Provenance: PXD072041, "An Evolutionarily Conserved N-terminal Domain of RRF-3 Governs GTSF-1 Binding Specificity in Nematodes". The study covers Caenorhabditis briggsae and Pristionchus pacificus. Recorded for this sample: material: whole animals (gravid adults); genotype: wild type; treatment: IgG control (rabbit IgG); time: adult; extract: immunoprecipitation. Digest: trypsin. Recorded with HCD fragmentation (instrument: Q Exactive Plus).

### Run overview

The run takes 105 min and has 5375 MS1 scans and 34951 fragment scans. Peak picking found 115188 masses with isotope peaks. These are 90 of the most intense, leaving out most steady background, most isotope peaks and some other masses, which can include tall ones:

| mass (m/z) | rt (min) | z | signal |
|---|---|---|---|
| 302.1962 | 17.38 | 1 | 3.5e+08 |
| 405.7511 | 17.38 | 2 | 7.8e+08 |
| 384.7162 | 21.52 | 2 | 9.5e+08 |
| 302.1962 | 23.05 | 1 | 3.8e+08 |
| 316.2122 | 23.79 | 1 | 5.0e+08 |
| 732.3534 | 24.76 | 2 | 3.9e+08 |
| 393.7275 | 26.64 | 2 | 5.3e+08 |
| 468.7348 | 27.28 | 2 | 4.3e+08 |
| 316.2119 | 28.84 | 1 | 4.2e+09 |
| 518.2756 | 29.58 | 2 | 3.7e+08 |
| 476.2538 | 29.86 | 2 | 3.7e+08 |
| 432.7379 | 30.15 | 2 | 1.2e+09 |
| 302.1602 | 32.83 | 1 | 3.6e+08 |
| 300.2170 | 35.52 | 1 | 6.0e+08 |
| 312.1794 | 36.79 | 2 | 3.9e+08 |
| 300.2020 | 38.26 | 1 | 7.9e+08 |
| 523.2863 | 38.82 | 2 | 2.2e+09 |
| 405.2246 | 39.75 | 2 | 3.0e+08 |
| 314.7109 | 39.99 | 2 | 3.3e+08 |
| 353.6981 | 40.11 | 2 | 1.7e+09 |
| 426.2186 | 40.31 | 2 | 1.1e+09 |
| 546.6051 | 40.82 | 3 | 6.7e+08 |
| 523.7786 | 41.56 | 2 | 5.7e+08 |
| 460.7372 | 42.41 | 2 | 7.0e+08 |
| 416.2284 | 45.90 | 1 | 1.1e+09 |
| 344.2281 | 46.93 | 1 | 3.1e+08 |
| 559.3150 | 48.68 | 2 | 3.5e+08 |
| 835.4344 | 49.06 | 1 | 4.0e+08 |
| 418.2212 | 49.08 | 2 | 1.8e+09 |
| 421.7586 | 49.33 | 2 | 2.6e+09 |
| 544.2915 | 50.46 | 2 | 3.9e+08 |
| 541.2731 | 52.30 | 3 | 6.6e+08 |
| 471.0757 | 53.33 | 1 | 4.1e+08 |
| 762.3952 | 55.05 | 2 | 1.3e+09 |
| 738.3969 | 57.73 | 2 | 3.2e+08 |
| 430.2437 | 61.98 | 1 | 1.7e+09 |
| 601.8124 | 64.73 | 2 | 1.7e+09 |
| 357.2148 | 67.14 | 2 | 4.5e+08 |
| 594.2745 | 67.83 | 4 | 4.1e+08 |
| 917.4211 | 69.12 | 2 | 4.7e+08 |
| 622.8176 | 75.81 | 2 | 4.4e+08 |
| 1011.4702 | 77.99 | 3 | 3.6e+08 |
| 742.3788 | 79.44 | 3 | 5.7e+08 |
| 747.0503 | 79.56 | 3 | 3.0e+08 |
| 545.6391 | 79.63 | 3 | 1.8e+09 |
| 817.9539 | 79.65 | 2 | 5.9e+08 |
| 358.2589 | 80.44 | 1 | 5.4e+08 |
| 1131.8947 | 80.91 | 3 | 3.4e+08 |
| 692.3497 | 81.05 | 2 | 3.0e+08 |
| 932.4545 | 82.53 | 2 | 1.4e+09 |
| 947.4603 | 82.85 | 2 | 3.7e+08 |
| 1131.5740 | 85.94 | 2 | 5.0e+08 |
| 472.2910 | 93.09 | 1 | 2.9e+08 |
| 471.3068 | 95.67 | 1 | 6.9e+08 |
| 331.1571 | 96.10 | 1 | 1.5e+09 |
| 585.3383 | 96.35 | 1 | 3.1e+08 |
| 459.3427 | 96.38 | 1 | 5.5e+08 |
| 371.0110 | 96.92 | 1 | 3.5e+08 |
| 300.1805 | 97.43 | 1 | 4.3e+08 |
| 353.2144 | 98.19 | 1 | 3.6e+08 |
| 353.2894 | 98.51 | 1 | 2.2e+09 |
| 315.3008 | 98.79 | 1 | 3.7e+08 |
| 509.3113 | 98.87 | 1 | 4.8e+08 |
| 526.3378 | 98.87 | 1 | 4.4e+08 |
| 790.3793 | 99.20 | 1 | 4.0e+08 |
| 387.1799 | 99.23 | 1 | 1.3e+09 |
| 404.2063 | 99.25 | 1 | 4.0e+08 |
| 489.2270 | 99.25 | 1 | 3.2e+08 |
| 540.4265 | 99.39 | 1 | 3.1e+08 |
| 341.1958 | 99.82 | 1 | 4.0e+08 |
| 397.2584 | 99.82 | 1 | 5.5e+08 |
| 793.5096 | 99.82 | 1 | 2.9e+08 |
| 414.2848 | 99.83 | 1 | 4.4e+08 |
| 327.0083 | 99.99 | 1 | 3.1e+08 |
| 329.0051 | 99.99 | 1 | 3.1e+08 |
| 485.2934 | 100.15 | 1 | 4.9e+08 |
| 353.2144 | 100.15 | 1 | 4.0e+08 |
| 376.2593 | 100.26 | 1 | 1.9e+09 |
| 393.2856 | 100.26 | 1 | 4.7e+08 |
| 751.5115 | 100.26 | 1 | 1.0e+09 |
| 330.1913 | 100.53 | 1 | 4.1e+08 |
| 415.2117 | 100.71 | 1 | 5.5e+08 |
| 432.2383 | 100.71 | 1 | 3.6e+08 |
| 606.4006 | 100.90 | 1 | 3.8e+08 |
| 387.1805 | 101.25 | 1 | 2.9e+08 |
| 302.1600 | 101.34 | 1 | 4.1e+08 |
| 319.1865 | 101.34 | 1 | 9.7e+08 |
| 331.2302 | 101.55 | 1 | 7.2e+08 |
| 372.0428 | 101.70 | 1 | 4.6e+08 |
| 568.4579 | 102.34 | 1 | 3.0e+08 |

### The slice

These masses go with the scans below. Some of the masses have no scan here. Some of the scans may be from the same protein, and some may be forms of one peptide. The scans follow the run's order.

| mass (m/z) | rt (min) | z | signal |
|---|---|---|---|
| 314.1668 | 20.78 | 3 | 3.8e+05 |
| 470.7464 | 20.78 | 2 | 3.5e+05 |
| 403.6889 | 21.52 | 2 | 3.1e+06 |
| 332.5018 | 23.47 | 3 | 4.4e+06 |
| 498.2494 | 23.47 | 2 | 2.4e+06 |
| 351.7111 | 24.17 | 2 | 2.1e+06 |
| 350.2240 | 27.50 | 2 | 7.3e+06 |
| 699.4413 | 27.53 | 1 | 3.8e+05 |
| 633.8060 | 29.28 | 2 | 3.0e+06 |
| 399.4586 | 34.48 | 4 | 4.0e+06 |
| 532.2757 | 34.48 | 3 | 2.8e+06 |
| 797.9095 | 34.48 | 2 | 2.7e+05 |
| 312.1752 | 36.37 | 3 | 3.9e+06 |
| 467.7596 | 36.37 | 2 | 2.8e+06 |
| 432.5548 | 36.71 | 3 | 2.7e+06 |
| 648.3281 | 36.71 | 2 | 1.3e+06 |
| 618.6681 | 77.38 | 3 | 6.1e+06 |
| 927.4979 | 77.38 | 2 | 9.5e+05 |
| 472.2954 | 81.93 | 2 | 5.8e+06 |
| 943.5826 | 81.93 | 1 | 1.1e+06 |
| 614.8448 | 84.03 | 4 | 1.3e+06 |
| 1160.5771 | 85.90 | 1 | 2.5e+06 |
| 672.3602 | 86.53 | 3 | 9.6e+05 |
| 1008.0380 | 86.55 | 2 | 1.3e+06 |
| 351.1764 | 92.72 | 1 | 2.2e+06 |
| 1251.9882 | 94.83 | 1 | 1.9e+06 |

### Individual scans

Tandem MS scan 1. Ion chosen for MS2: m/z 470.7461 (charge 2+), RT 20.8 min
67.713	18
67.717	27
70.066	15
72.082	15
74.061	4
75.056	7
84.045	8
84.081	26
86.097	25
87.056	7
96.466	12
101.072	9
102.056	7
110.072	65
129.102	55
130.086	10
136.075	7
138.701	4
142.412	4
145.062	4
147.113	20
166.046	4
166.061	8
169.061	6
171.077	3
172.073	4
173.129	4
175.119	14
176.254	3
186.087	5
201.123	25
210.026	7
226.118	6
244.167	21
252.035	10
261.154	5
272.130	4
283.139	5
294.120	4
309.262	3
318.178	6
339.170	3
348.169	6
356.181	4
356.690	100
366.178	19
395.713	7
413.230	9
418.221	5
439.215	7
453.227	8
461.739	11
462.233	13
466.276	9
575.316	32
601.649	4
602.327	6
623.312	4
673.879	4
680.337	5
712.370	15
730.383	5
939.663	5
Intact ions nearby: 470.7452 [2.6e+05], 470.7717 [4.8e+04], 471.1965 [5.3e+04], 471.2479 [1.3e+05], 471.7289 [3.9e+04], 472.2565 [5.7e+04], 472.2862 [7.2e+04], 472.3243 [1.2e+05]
Candidate: DLHGSIGNK
Assignment confidence: 0.90
From: Asp-3 (WBGene00110230, A0A2A6D339, Pristionchus pacificus)
Annotation:
147.113  y1
261.154  y2
318.178  y3
575.316  y6
712.370  y7
356.690  y7 2+
413.230  y8 2+
366.178  b3
623.312  b6
680.337  b7
129.102  y1-H2O
130.086  y1-NH3
348.169  b3-H2O
201.123  a2
461.739  precursor-H2O 2+
462.233  precursor-NH3 2+
145.062  internal GS
172.073  internal GN
84.081  immonium K-NH3
86.097  immonium L/I
87.056  immonium N
110.072  immonium H

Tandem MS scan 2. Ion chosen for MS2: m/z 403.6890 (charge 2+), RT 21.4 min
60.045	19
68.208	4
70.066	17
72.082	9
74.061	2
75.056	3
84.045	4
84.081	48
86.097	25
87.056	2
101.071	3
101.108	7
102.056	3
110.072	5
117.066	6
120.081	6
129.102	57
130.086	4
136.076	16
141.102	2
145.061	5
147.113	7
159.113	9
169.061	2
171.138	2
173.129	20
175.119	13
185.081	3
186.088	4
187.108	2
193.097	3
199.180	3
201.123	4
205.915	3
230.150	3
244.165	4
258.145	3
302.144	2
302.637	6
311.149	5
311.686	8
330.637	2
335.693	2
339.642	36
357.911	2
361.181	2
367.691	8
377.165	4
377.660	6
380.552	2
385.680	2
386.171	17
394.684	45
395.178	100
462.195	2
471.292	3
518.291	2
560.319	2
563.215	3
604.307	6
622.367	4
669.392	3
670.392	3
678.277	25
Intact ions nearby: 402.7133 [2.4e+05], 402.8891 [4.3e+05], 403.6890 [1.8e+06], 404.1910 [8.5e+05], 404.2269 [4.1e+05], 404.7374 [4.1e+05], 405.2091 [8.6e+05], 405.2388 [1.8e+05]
Candidate: unknown

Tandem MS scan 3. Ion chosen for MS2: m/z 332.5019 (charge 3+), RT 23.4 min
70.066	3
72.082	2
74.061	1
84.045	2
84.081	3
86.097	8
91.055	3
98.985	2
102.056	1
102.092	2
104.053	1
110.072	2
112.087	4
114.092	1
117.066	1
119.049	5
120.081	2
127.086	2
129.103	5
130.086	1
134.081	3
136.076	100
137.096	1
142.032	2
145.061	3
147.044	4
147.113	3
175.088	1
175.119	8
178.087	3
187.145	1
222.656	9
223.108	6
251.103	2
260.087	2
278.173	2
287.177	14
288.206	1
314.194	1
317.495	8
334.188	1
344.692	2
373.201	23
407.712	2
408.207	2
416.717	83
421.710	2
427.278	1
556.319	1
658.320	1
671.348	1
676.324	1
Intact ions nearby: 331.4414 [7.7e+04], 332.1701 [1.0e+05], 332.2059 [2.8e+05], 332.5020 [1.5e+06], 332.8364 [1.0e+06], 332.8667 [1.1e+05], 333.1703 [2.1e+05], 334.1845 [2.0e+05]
Candidate: YSGDELRR
Assignment confidence: 0.98
From: Ucr-2.2 (WBGene00098223, A0A2A6C7M5, Pristionchus pacificus)
Annotation:
175.119  y1
222.656  y3 2+
287.177  y4 2+
344.692  y5 2+
373.201  y6 2+
416.717  y7 2+
251.103  b2
314.194  y2-NH3
427.278  y3-NH3
556.319  y4-NH3
278.173  y4-H2O 2+
671.348  y5-NH3
407.712  y7-H2O 2+
408.207  y7-NH3 2+
223.108  a2
117.066  internal SG-CO
145.061  internal SG
260.087  internal SGD
84.045  immonium E-H2O
86.097  immonium L/I
102.056  immonium E
112.087  immonium R-NH3
136.076  immonium Y

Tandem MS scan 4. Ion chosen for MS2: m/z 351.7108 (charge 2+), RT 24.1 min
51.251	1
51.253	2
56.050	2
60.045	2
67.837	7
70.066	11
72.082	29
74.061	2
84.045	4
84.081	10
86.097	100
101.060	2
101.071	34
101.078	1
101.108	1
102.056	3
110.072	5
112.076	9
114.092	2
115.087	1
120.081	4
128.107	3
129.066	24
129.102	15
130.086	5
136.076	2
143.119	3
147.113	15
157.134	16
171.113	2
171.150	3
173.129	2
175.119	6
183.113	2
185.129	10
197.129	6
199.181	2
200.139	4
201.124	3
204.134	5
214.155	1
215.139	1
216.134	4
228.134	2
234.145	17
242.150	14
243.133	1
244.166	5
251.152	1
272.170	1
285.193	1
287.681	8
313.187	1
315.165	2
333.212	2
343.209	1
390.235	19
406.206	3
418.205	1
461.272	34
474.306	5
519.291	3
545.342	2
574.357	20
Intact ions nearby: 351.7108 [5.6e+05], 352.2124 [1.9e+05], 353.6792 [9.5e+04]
Candidate: GALAGVSK
Assignment confidence: 0.95
From: Ucr-2.2 (WBGene00098223, A0A2A6C7M5, Pristionchus pacificus)
Annotation:
147.113  y1
234.145  y2
333.212  y3
390.235  y4
461.272  y5
574.357  y6
287.681  y6 2+
129.066  b2
242.150  b3
313.187  b4
129.102  y1-H2O
130.086  y1-NH3
216.134  y2-H2O
101.071  a2
214.155  a3
285.193  a4
157.134  internal AL-CO
185.129  internal AL
228.134  internal AGV
315.165  internal AGVS
60.045  immonium S
72.082  immonium V
84.081  immonium K-NH3
86.097  immonium L/I
101.108  immonium K

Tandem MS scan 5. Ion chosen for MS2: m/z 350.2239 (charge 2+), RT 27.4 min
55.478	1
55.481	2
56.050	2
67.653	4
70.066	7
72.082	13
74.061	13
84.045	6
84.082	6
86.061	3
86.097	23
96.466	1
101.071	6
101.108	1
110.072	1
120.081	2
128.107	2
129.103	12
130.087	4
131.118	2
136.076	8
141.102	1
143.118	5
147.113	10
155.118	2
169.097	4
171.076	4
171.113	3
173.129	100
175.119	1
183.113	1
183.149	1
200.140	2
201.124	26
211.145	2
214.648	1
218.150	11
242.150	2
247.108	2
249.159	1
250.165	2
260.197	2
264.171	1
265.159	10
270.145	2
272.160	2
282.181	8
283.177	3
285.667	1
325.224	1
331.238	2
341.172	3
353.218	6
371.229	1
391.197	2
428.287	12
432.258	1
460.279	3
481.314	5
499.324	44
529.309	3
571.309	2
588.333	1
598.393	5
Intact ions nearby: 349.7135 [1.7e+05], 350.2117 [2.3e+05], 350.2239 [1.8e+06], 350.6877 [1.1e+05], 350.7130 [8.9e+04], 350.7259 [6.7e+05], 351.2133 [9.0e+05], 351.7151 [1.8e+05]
Candidate: TVAPLAK
Assignment confidence: 0.99
From: Ucr-2.2 (WBGene00098223, A0A2A6C7M5, Pristionchus pacificus)
Annotation:
147.113  y1
218.150  y2
331.238  y3
428.287  y4
214.648  y4 2+
499.324  y5
250.165  y5 2+
598.393  y6
201.124  b2
272.160  b3
129.103  y1-H2O
130.087  y1-NH3
200.140  y2-H2O
183.113  b2-H2O
74.061  a1
173.129  a2
141.102  internal AP-CO
143.118  internal VA-CO
169.097  internal AP
171.113  internal VA
183.149  internal PL-CO
211.145  internal PL
282.181  internal APL
353.218  internal APLA
70.066  immonium P
72.082  immonium V
84.082  immonium K-NH3
86.097  immonium L/I
101.108  immonium K

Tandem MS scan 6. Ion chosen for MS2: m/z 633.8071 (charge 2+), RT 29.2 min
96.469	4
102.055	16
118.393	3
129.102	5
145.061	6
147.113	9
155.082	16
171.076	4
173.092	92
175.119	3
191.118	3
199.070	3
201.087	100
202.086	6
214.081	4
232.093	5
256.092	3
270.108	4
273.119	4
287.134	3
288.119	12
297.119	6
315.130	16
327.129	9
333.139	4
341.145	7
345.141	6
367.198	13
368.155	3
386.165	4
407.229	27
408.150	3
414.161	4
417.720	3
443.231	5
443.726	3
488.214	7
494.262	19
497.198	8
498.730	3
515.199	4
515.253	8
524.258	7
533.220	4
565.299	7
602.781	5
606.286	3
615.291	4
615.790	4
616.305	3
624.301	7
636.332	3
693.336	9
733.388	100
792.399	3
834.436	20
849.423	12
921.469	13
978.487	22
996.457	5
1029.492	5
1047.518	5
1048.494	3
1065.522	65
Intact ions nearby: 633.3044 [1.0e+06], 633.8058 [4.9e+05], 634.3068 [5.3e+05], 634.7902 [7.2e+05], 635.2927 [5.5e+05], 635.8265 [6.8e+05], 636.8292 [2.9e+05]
Candidate: AESGSTPAASPYK with an M+1 precursor
Assignment confidence: 0.99
From: Ucr-2.2 (WBGene00098223, A0A2A6C7M5, Pristionchus pacificus)
Annotation:
147.113  y1
407.229  y3
494.262  y4
565.299  y5
636.332  y6
733.388  y7
367.198  y7 2+
834.436  y8
417.720  y8 2+
921.469  y9
978.487  y10
1065.522  y11
201.087  b2
288.119  b3
345.141  b4
533.220  b6
129.102  y1-H2O
1047.518  y11-H2O
1048.494  y11-NH3
524.258  y11-H2O 2+
270.108  b3-H2O
327.129  b4-H2O
414.161  b5-H2O
173.092  a2
624.301  precursor-H2O 2+
145.061  internal SG
214.081  internal SGS-H2O
232.093  internal SGS
333.139  internal SGST
102.055  immonium E

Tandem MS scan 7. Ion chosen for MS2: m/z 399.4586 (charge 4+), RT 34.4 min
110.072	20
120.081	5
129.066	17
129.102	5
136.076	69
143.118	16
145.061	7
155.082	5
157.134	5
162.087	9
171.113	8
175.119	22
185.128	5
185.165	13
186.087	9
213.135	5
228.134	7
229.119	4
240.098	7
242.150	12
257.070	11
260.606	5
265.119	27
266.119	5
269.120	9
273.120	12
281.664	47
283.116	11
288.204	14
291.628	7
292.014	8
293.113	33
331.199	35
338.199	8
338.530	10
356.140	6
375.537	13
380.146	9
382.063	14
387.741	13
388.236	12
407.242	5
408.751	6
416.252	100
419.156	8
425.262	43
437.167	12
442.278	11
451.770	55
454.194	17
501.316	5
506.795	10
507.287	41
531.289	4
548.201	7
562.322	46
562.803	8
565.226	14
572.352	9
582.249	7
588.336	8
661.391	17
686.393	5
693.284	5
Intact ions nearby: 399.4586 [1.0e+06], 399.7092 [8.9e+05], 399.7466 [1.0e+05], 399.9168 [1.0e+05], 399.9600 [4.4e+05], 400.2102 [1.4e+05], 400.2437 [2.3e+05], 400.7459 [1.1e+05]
Candidate: YESGQQAGLVHHIR
Assignment confidence: 0.99
From: Ucr-2.2 (WBGene00098223, A0A2A6C7M5, Pristionchus pacificus)
Annotation:
175.119  y1
288.204  y2
425.262  y3
213.135  y3 2+
562.322  y4
281.664  y4 2+
661.391  y5
331.199  y5 2+
387.741  y6 2+
416.252  y7 2+
451.770  y8 2+
293.113  b2
380.146  b3
437.167  b4
565.226  b5
693.284  b6
507.287  y9-NH3 2+
419.156  b4-H2O
548.201  b5-NH3
265.119  a2
129.066  internal AG
143.118  internal GL-CO
145.061  internal SG
171.113  internal GL
186.087  internal GQ
242.150  internal AGL
273.120  internal SGQ
407.242  internal GLVH
110.072  immonium H
136.076  immonium Y

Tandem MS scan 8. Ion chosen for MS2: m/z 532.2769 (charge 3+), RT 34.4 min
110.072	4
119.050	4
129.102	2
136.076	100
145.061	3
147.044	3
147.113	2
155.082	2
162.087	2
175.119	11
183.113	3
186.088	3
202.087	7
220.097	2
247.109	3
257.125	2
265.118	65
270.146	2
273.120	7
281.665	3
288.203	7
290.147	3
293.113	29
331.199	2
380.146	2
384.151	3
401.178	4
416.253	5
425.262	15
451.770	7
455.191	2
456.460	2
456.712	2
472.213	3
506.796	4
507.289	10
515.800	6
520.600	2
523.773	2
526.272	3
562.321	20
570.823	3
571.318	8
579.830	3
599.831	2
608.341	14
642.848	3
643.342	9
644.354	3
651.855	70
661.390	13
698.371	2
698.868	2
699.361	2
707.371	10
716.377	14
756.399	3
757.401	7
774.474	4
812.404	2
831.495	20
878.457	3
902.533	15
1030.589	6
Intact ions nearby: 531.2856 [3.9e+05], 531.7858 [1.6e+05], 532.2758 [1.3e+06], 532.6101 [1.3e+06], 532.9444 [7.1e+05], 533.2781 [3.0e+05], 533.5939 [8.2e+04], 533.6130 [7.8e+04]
Same neutral mass as scan 7, in a different charge state and at about the same time. The peaks in common include that scan's y2, y3, y4, y4 2+, y5, y5 2+, y7 2+ and y8 2+.
Candidate: YESGQQAGLVHHIR
Assignment confidence: 0.99
From: Ucr-2.2 (WBGene00098223, A0A2A6C7M5, Pristionchus pacificus)
Annotation:
175.119  y1
288.203  y2
425.262  y3
562.321  y4
281.665  y4 2+
661.390  y5
331.199  y5 2+
774.474  y6
831.495  y7
416.253  y7 2+
902.533  y8
451.770  y8 2+
1030.589  y9
515.800  y9 2+
579.830  y10 2+
608.341  y11 2+
651.855  y12 2+
716.377  y13 2+
293.113  b2
380.146  b3
507.289  y9-NH3 2+
571.318  y10-NH3 2+
599.831  y11-NH3 2+
642.848  y12-H2O 2+
643.342  y12-NH3 2+
707.371  y13-H2O 2+
265.118  a2
526.272  precursor-H2O 3+
145.061  internal SG
186.088  internal GQ
257.125  internal QQ
273.120  internal SGQ
401.178  internal SGQQ
110.072  immonium H
136.076  immonium Y

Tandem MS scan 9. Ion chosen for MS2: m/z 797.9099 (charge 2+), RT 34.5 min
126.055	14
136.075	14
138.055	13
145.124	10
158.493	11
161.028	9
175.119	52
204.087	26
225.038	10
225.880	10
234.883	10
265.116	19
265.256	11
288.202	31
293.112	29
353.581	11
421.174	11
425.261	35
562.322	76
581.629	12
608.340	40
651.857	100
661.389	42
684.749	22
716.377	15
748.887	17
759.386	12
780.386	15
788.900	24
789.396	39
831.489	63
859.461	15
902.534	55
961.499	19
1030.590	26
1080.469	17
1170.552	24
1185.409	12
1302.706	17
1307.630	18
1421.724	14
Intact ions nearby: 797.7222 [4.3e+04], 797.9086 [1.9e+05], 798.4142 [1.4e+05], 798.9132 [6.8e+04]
The same neutral mass as scan 7, in a different charge state and at about the same time. The peaks in common include that scan's b2, y1, y2, y3, y4 and y5.
Candidate: YESGQQAGLVHHIR
Assignment confidence: 0.99
From: Ucr-2.2 (WBGene00098223, A0A2A6C7M5, Pristionchus pacificus)
Annotation:
175.119  y1
288.202  y2
425.261  y3
562.322  y4
661.389  y5
831.489  y7
902.534  y8
1030.590  y9
608.340  y11 2+
1302.706  y12
651.857  y12 2+
716.377  y13 2+
293.112  b2
1170.552  b11
1307.630  b12
265.116  a2
788.900  precursor-H2O 2+
789.396  precursor-NH3 2+
136.075  immonium Y

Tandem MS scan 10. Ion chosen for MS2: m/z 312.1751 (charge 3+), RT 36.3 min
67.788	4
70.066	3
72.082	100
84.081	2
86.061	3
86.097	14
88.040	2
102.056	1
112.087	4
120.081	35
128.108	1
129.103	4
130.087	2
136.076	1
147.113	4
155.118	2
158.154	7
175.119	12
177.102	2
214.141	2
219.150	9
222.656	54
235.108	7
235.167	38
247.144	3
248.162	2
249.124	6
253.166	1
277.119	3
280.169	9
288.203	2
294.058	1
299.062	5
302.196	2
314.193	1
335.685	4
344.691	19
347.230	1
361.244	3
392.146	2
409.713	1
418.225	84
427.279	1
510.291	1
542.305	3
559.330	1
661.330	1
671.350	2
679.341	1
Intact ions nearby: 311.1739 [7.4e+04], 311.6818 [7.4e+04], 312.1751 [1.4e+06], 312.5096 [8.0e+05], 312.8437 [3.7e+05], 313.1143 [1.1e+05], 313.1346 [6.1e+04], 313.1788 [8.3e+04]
Candidate: VFEDIRR
Assignment confidence: 0.99
From: Ucr-2.2 (WBGene00098223, A0A2A6C7M5, Pristionchus pacificus)
Annotation:
175.119  y1
222.656  y3 2+
559.330  y4
280.169  y4 2+
344.691  y5 2+
418.225  y6 2+
247.144  b2
314.193  y2-NH3
427.279  y3-NH3
214.141  y3-NH3 2+
542.305  y4-NH3
671.350  y5-NH3
335.685  y5-H2O 2+
409.713  y6-NH3 2+
219.150  a2
249.124  internal FE-CO
277.119  internal FE
392.146  internal FED
72.082  immonium V
86.097  immonium L/I
88.040  immonium D
102.056  immonium E
112.087  immonium R-NH3
120.081  immonium F

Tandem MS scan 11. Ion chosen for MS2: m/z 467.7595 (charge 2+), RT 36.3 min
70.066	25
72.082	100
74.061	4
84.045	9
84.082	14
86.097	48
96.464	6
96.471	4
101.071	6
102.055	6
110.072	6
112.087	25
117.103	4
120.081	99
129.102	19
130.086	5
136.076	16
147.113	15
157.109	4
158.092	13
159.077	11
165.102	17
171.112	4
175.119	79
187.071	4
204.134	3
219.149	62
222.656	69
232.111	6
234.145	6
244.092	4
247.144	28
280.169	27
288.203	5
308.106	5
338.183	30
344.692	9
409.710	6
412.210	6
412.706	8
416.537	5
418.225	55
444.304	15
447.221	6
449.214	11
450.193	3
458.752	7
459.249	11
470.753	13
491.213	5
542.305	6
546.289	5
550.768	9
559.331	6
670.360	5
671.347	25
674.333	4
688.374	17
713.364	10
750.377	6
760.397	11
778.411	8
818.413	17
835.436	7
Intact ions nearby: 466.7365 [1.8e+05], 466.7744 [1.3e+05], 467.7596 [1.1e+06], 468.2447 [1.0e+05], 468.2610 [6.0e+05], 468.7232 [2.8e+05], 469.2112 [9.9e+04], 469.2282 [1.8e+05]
Same neutral mass as scan 10, at another charge and at about the same time. The peaks in common include that scan's b2, y1, y4, y4 2+, y5 2+ and y6 2+.
Candidate: VFEDIRR
Assignment confidence: 0.98
From: Ucr-2.2 (WBGene00098223, A0A2A6C7M5, Pristionchus pacificus)
Annotation:
175.119  y1
444.304  y3
559.331  y4
280.169  y4 2+
688.374  y5
344.692  y5 2+
835.436  y6
418.225  y6 2+
247.144  b2
491.213  b4
760.397  b6
157.109  y1-H2O
158.092  y1-NH3
542.305  y4-NH3
670.360  y5-H2O
671.347  y5-NH3
818.413  y6-NH3
409.710  y6-NH3 2+
219.149  a2
458.752  precursor-H2O 2+
459.249  precursor-NH3 2+
72.082  immonium V
84.045  immonium E-H2O
86.097  immonium L/I
102.055  immonium E
112.087  immonium R-NH3
120.081  immonium F
Apparently also in the isolation window: DAGFVGADGK, 2+, precursor 468.73. Ions: y1 147.113, b2 187.071, y2 204.134, b3 244.092, y5 447.221, y6 546.289, y8 750.377

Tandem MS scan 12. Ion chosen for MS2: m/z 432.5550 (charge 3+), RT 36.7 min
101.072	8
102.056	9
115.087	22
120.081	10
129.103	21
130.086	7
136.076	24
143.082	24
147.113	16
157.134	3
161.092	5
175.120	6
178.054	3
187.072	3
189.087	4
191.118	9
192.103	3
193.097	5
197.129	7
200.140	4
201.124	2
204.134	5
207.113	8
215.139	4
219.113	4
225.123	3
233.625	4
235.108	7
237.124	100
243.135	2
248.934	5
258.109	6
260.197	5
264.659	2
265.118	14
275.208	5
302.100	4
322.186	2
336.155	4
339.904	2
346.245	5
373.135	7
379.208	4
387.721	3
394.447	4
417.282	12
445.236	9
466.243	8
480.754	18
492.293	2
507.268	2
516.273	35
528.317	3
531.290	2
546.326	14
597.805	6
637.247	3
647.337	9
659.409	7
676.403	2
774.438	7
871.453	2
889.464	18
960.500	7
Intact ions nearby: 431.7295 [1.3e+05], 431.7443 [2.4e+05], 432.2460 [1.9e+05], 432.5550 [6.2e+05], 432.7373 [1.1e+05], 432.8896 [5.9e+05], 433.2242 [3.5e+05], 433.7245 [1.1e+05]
Candidate: TYAADDLEAAKK
Assignment confidence: 0.99
From: Ucr-2.2 (WBGene00098223, A0A2A6C7M5, Pristionchus pacificus)
Annotation:
147.113  y1
275.208  y2
346.245  y3
417.282  y4
546.326  y5
659.409  y6
774.438  y7
387.721  y7 2+
889.464  y8
445.236  y8 2+
960.500  y9
480.754  y9 2+
516.273  y10 2+
597.805  y11 2+
265.118  b2
336.155  b3
637.247  b6
129.103  y1-H2O
130.086  y1-NH3
528.317  y5-H2O
264.659  y5-H2O 2+
379.208  y7-NH3 2+
871.453  y8-H2O
507.268  y10-H2O 2+
237.124  a2
115.087  internal AA-CO
143.082  internal AA
187.072  internal AD
200.140  internal AK
207.113  internal YA-CO
215.139  internal LE-CO
225.123  internal LE-H2O
235.108  internal YA
243.135  internal LE
258.109  internal AAD
302.100  internal ADD
373.135  internal AADD
102.056  immonium E
136.076  immonium Y

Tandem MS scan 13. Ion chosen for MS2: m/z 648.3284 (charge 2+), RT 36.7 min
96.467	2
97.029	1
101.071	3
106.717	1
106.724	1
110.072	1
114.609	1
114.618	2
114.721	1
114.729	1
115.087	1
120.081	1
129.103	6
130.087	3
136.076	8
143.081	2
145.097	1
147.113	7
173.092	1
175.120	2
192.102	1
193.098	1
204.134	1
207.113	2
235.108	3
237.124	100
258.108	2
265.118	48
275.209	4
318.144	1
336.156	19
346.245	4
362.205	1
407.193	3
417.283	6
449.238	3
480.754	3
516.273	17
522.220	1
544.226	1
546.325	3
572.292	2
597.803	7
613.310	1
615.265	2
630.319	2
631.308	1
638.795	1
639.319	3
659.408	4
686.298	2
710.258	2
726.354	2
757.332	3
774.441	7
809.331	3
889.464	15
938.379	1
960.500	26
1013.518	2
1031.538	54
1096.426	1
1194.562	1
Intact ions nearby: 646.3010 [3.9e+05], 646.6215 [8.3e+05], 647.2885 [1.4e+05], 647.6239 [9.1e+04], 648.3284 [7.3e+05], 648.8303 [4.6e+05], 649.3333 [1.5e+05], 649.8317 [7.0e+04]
The same neutral mass as scan 12, at another charge and at about the same time. Shared peaks include that scan's y5, y6, y7, y8, y9, y9 2+, y10 2+ and y11 2+.
Candidate: TYAADDLEAAKK
Assignment confidence: 0.99
From: Ucr-2.2 (WBGene00098223, A0A2A6C7M5, Pristionchus pacificus)
Annotation:
147.113  y1
275.209  y2
346.245  y3
417.283  y4
546.325  y5
659.408  y6
774.441  y7
889.464  y8
960.500  y9
480.754  y9 2+
1031.538  y10
516.273  y10 2+
597.803  y11 2+
265.118  b2
336.156  b3
407.193  b4
522.220  b5
129.103  y1-H2O
130.087  y1-NH3
1013.518  y10-H2O
318.144  b3-H2O
237.124  a2
639.319  precursor-H2O 2+
115.087  internal AA-CO
143.081  internal AA
207.113  internal YA-CO
235.108  internal YA
258.108  internal AAD
136.076  immonium Y

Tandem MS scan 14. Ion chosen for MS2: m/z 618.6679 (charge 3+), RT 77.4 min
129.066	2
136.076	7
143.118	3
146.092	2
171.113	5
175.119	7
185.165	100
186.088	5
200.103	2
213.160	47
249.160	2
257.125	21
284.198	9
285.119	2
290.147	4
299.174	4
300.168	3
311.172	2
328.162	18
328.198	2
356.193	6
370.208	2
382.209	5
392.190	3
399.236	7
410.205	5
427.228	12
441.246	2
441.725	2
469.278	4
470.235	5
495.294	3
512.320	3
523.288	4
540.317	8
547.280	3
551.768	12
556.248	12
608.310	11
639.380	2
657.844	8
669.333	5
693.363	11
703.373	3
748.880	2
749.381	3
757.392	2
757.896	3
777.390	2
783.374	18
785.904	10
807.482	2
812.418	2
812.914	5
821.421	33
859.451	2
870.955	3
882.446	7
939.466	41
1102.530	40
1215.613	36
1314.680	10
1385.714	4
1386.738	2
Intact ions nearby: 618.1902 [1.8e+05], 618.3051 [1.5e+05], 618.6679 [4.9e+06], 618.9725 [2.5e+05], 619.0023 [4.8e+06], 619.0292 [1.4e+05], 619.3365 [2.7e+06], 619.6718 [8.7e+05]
Candidate: LVAGQAVLYGVNIEHDR
Assignment confidence: 0.99
From: Ucr-2.2 (WBGene00098223, A0A2A6C7M5, Pristionchus pacificus)
Annotation:
175.119  y1
290.147  y2
556.248  y4
669.333  y5
783.374  y6
392.190  y6 2+
882.446  y7
441.725  y7 2+
939.466  y8
470.235  y8 2+
1102.530  y9
551.768  y9 2+
1215.613  y10
608.310  y10 2+
1314.680  y11
657.844  y11 2+
1385.714  y12
693.363  y12 2+
757.392  y13 2+
785.904  y14 2+
821.421  y15 2+
870.955  y16 2+
213.160  b2
284.198  b3
469.278  b5
540.317  b6
639.380  b7
748.880  y13-NH3 2+
777.390  y14-NH3 2+
812.418  y15-H2O 2+
812.914  y15-NH3 2+
523.288  b6-NH3
185.165  a2
512.320  a6
129.066  internal AG
143.118  internal VA-CO
171.113  internal VA
186.088  internal GQ
200.103  internal QA
257.125  internal AGQ
299.174  internal QAV
328.162  internal AGQA
356.193  internal VAGQ
136.076  immonium Y
749.381  y13-NH3 2+ 13C
757.896  y13 2+ 13C

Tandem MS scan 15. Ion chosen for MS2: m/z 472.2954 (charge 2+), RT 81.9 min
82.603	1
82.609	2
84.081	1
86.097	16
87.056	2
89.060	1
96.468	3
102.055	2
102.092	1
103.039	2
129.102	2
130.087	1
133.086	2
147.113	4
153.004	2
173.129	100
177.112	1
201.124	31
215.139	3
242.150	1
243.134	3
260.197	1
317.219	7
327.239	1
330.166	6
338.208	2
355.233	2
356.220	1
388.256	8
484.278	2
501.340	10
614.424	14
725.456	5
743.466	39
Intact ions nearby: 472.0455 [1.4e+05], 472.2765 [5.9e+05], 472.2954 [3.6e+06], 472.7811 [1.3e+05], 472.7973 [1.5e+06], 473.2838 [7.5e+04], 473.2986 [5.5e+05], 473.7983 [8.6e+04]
Candidate: SLEILAGLK
Assignment confidence: 0.99
From: Ucr-2.2 (WBGene00098223, A0A2A6C7M5, Pristionchus pacificus)
Annotation:
147.113  y1
260.197  y2
317.219  y3
388.256  y4
501.340  y5
614.424  y6
743.466  y7
201.124  b2
330.166  b3
129.102  y1-H2O
130.087  y1-NH3
725.456  y7-H2O
173.129  a2
215.139  internal LE-CO
242.150  internal LAG
243.134  internal LE
338.208  internal LEI-H2O
355.233  internal ILAG
356.220  internal LEI
84.081  immonium K-NH3
86.097  immonium L/I
102.055  immonium E

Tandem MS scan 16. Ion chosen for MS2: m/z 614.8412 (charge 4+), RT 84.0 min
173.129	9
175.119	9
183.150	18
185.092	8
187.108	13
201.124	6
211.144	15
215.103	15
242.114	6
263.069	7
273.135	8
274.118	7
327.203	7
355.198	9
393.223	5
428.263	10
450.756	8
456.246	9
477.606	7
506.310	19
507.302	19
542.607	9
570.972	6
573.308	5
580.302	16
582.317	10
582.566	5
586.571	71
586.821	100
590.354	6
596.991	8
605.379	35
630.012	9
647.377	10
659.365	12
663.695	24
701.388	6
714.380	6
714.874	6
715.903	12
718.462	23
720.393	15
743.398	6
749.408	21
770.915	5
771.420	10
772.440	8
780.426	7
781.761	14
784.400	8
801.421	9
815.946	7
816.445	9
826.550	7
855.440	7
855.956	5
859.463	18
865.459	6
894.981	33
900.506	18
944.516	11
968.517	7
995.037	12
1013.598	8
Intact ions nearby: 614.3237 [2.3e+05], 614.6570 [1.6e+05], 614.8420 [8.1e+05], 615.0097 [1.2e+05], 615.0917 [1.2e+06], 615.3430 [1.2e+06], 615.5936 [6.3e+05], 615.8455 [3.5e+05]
Candidate: LPSGLTVASAEHNGPVAHLVLAFR
Assignment confidence: 0.99
From: Ucr-2.2 (WBGene00098223, A0A2A6C7M5, Pristionchus pacificus)
Annotation:
175.119  y1
393.223  y3
506.310  y4
605.379  y5
718.462  y6
428.263  y7 2+
590.354  y11 2+
647.377  y12 2+
715.903  y13 2+
477.606  y13 3+
780.426  y14 2+
815.946  y15 2+
859.463  y16 2+
573.308  y16 3+
894.981  y17 2+
596.991  y17 3+
944.516  y18 2+
630.012  y18 3+
995.037  y19 2+
663.695  y19 3+
701.388  y20 3+
720.393  y21 3+
749.408  y22 3+
781.761  y23 3+
586.571  y23 4+
211.144  b2
355.198  b4
801.421  b17 2+
580.302  b18 3+
771.420  y14-H2O 2+
183.150  a2
327.203  a4
173.129  internal TV-CO
185.092  internal PS
201.124  internal TV
242.114  internal PSG
586.821  y23 4+ 13C
816.445  y15 2+ 13C
Apparently also in the isolation window: DVLGALHTFVR, 2+, precursor 614.35. Ions: b2 215.103, b5 456.246, y5 659.365, y8 900.506, y9 1013.598

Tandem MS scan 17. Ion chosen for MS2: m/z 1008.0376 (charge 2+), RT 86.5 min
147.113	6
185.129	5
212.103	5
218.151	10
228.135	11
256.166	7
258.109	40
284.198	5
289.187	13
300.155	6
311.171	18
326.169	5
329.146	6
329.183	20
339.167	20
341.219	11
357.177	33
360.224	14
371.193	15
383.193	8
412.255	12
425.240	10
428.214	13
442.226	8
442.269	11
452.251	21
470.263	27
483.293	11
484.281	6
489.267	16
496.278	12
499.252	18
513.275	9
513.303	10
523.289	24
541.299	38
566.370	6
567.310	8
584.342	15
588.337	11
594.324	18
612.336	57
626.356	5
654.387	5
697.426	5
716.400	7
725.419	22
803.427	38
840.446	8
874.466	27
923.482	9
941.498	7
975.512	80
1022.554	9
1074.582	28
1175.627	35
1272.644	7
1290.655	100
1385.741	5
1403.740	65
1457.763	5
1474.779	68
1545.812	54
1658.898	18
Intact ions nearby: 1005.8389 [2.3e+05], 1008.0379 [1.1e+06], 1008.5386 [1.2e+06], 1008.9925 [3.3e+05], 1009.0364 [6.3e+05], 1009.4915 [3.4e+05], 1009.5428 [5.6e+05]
Candidate: EGAVLAAIDTVTASQVEAAAK
Assignment confidence: 0.99
From: Ucr-2.2 (WBGene00098223, A0A2A6C7M5, Pristionchus pacificus)
Annotation:
147.113  y1
218.151  y2
289.187  y3
360.224  y4
489.267  y5
588.337  y6
716.400  y7
803.427  y8
874.466  y9
975.512  y10
1074.582  y11
1175.627  y12
1290.655  y13
1403.740  y14
1474.779  y15
1545.812  y16
1658.898  y17
258.109  b3
357.177  b4
470.263  b5
541.299  b6
612.336  b7
725.419  b8
840.446  b9
941.498  b10
1272.644  y13-H2O
1385.741  y14-H2O
1457.763  y15-NH3
339.167  b4-H2O
452.251  b5-H2O
523.289  b6-H2O
594.324  b7-H2O
923.482  b10-H2O
1022.554  b11-H2O
329.183  a4
442.269  a5
513.303  a6
584.342  a7
697.426  a8
185.129  internal LA
228.135  internal QV
256.166  internal LAA
284.198  internal AVL
300.155  internal AID
341.219  internal GAVL
371.193  internal AAID
428.214  internal QVEA

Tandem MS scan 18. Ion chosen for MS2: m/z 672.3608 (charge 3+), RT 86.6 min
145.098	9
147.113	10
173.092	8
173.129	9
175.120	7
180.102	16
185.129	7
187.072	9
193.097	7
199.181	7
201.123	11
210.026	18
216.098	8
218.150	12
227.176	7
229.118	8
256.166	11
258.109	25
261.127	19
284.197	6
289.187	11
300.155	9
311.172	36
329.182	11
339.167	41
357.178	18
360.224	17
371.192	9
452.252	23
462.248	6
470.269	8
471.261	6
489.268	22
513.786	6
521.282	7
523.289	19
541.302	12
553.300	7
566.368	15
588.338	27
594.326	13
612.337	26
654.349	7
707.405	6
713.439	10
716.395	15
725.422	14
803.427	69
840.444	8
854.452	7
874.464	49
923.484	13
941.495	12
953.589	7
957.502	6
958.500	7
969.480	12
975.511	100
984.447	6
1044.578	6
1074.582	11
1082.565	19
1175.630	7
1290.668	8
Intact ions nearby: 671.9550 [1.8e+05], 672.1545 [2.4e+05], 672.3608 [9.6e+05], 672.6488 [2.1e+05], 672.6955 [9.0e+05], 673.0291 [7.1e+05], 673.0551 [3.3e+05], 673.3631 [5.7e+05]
Same neutral mass as scan 17, in a different charge state and at about the same time. The peaks in common include scan 17's y6, y7, y8, y9, y10, y11, y12 and y13.
Candidate: EGAVLAAIDTVTASQVEAAAK
Assignment confidence: 0.99
From: Ucr-2.2 (WBGene00098223, A0A2A6C7M5, Pristionchus pacificus)
Annotation:
147.113  y1
218.150  y2
289.187  y3
145.098  y3 2+
360.224  y4
489.268  y5
588.338  y6
716.395  y7
803.427  y8
874.464  y9
975.511  y10
1074.582  y11
1175.630  y12
1290.668  y13
187.072  b2
258.109  b3
357.178  b4
541.302  b6
612.337  b7
725.422  b8
840.444  b9
941.495  b10
201.123  y2-NH3
471.261  y5-H2O
957.502  y10-H2O
339.167  b4-H2O
452.252  b5-H2O
523.289  b6-H2O
594.326  b7-H2O
707.405  b8-H2O
923.484  b10-H2O
329.182  a4
173.092  internal TA
185.129  internal LA
216.098  internal SQ
229.118  internal ID
256.166  internal LAA
284.197  internal AVL
300.155  internal AID
371.192  internal AAID
958.500  y10-H2O 13C

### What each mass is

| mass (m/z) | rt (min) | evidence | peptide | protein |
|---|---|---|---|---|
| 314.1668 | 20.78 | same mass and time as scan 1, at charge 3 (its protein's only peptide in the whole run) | DLHGSIGNK | Asp-3 (A0A2A6D339) (rests on one peptide) |
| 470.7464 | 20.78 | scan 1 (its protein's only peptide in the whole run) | DLHGSIGNK | Asp-3 (A0A2A6D339) (rests on one peptide) |
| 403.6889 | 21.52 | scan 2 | not assigned | - |
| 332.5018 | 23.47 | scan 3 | YSGDELRR | Ucr-2.2 (A0A2A6C7M5) |
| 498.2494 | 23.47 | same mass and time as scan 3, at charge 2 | YSGDELRR | Ucr-2.2 (A0A2A6C7M5) |
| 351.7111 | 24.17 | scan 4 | GALAGVSK | Ucr-2.2 (A0A2A6C7M5) |
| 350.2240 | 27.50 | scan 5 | TVAPLAK | Ucr-2.2 (A0A2A6C7M5) |
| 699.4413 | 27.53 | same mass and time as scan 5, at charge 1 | TVAPLAK | Ucr-2.2 (A0A2A6C7M5) |
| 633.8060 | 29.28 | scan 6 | AESGSTPAASPYK with an M+1 precursor | Ucr-2.2 (A0A2A6C7M5) |
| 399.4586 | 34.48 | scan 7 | YESGQQAGLVHHIR | Ucr-2.2 (A0A2A6C7M5) |
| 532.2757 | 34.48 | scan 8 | YESGQQAGLVHHIR | Ucr-2.2 (A0A2A6C7M5) |
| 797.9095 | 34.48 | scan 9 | YESGQQAGLVHHIR | Ucr-2.2 (A0A2A6C7M5) |
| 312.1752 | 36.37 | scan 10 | VFEDIRR | Ucr-2.2 (A0A2A6C7M5) |
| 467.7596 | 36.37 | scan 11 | VFEDIRR | Ucr-2.2 (A0A2A6C7M5) |
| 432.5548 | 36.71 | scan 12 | TYAADDLEAAKK | Ucr-2.2 (A0A2A6C7M5) |
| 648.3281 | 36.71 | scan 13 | TYAADDLEAAKK | Ucr-2.2 (A0A2A6C7M5) |
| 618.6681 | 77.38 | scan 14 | LVAGQAVLYGVNIEHDR | Ucr-2.2 (A0A2A6C7M5) |
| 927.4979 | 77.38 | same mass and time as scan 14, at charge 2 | LVAGQAVLYGVNIEHDR | Ucr-2.2 (A0A2A6C7M5) |
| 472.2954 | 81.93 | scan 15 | SLEILAGLK | Ucr-2.2 (A0A2A6C7M5) |
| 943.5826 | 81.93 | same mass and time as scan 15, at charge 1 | SLEILAGLK | Ucr-2.2 (A0A2A6C7M5) |
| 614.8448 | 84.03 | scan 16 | LPSGLTVASAEHNGPVAHLVLAFR | Ucr-2.2 (A0A2A6C7M5) |
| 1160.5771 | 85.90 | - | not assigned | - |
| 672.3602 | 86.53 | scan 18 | EGAVLAAIDTVTASQVEAAAK | Ucr-2.2 (A0A2A6C7M5) |
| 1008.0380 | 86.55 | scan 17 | EGAVLAAIDTVTASQVEAAAK | Ucr-2.2 (A0A2A6C7M5) |
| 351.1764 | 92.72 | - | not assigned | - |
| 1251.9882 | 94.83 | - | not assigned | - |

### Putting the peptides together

- Scans 3, 4, 5, 6, 7, 8, 9, 10, 11, 12, 13, 14, 15, 16, 17 and 18: 11 peptides of Ucr-2.2 (WBGene00098223, A0A2A6C7M5, Pristionchus pacificus). These scans cover residues 293-299, 307-330, 335-348, 435-441, 463-470, 476-492, 505-517, 572-579, 622-633 and 654-683 of its 1031 residues.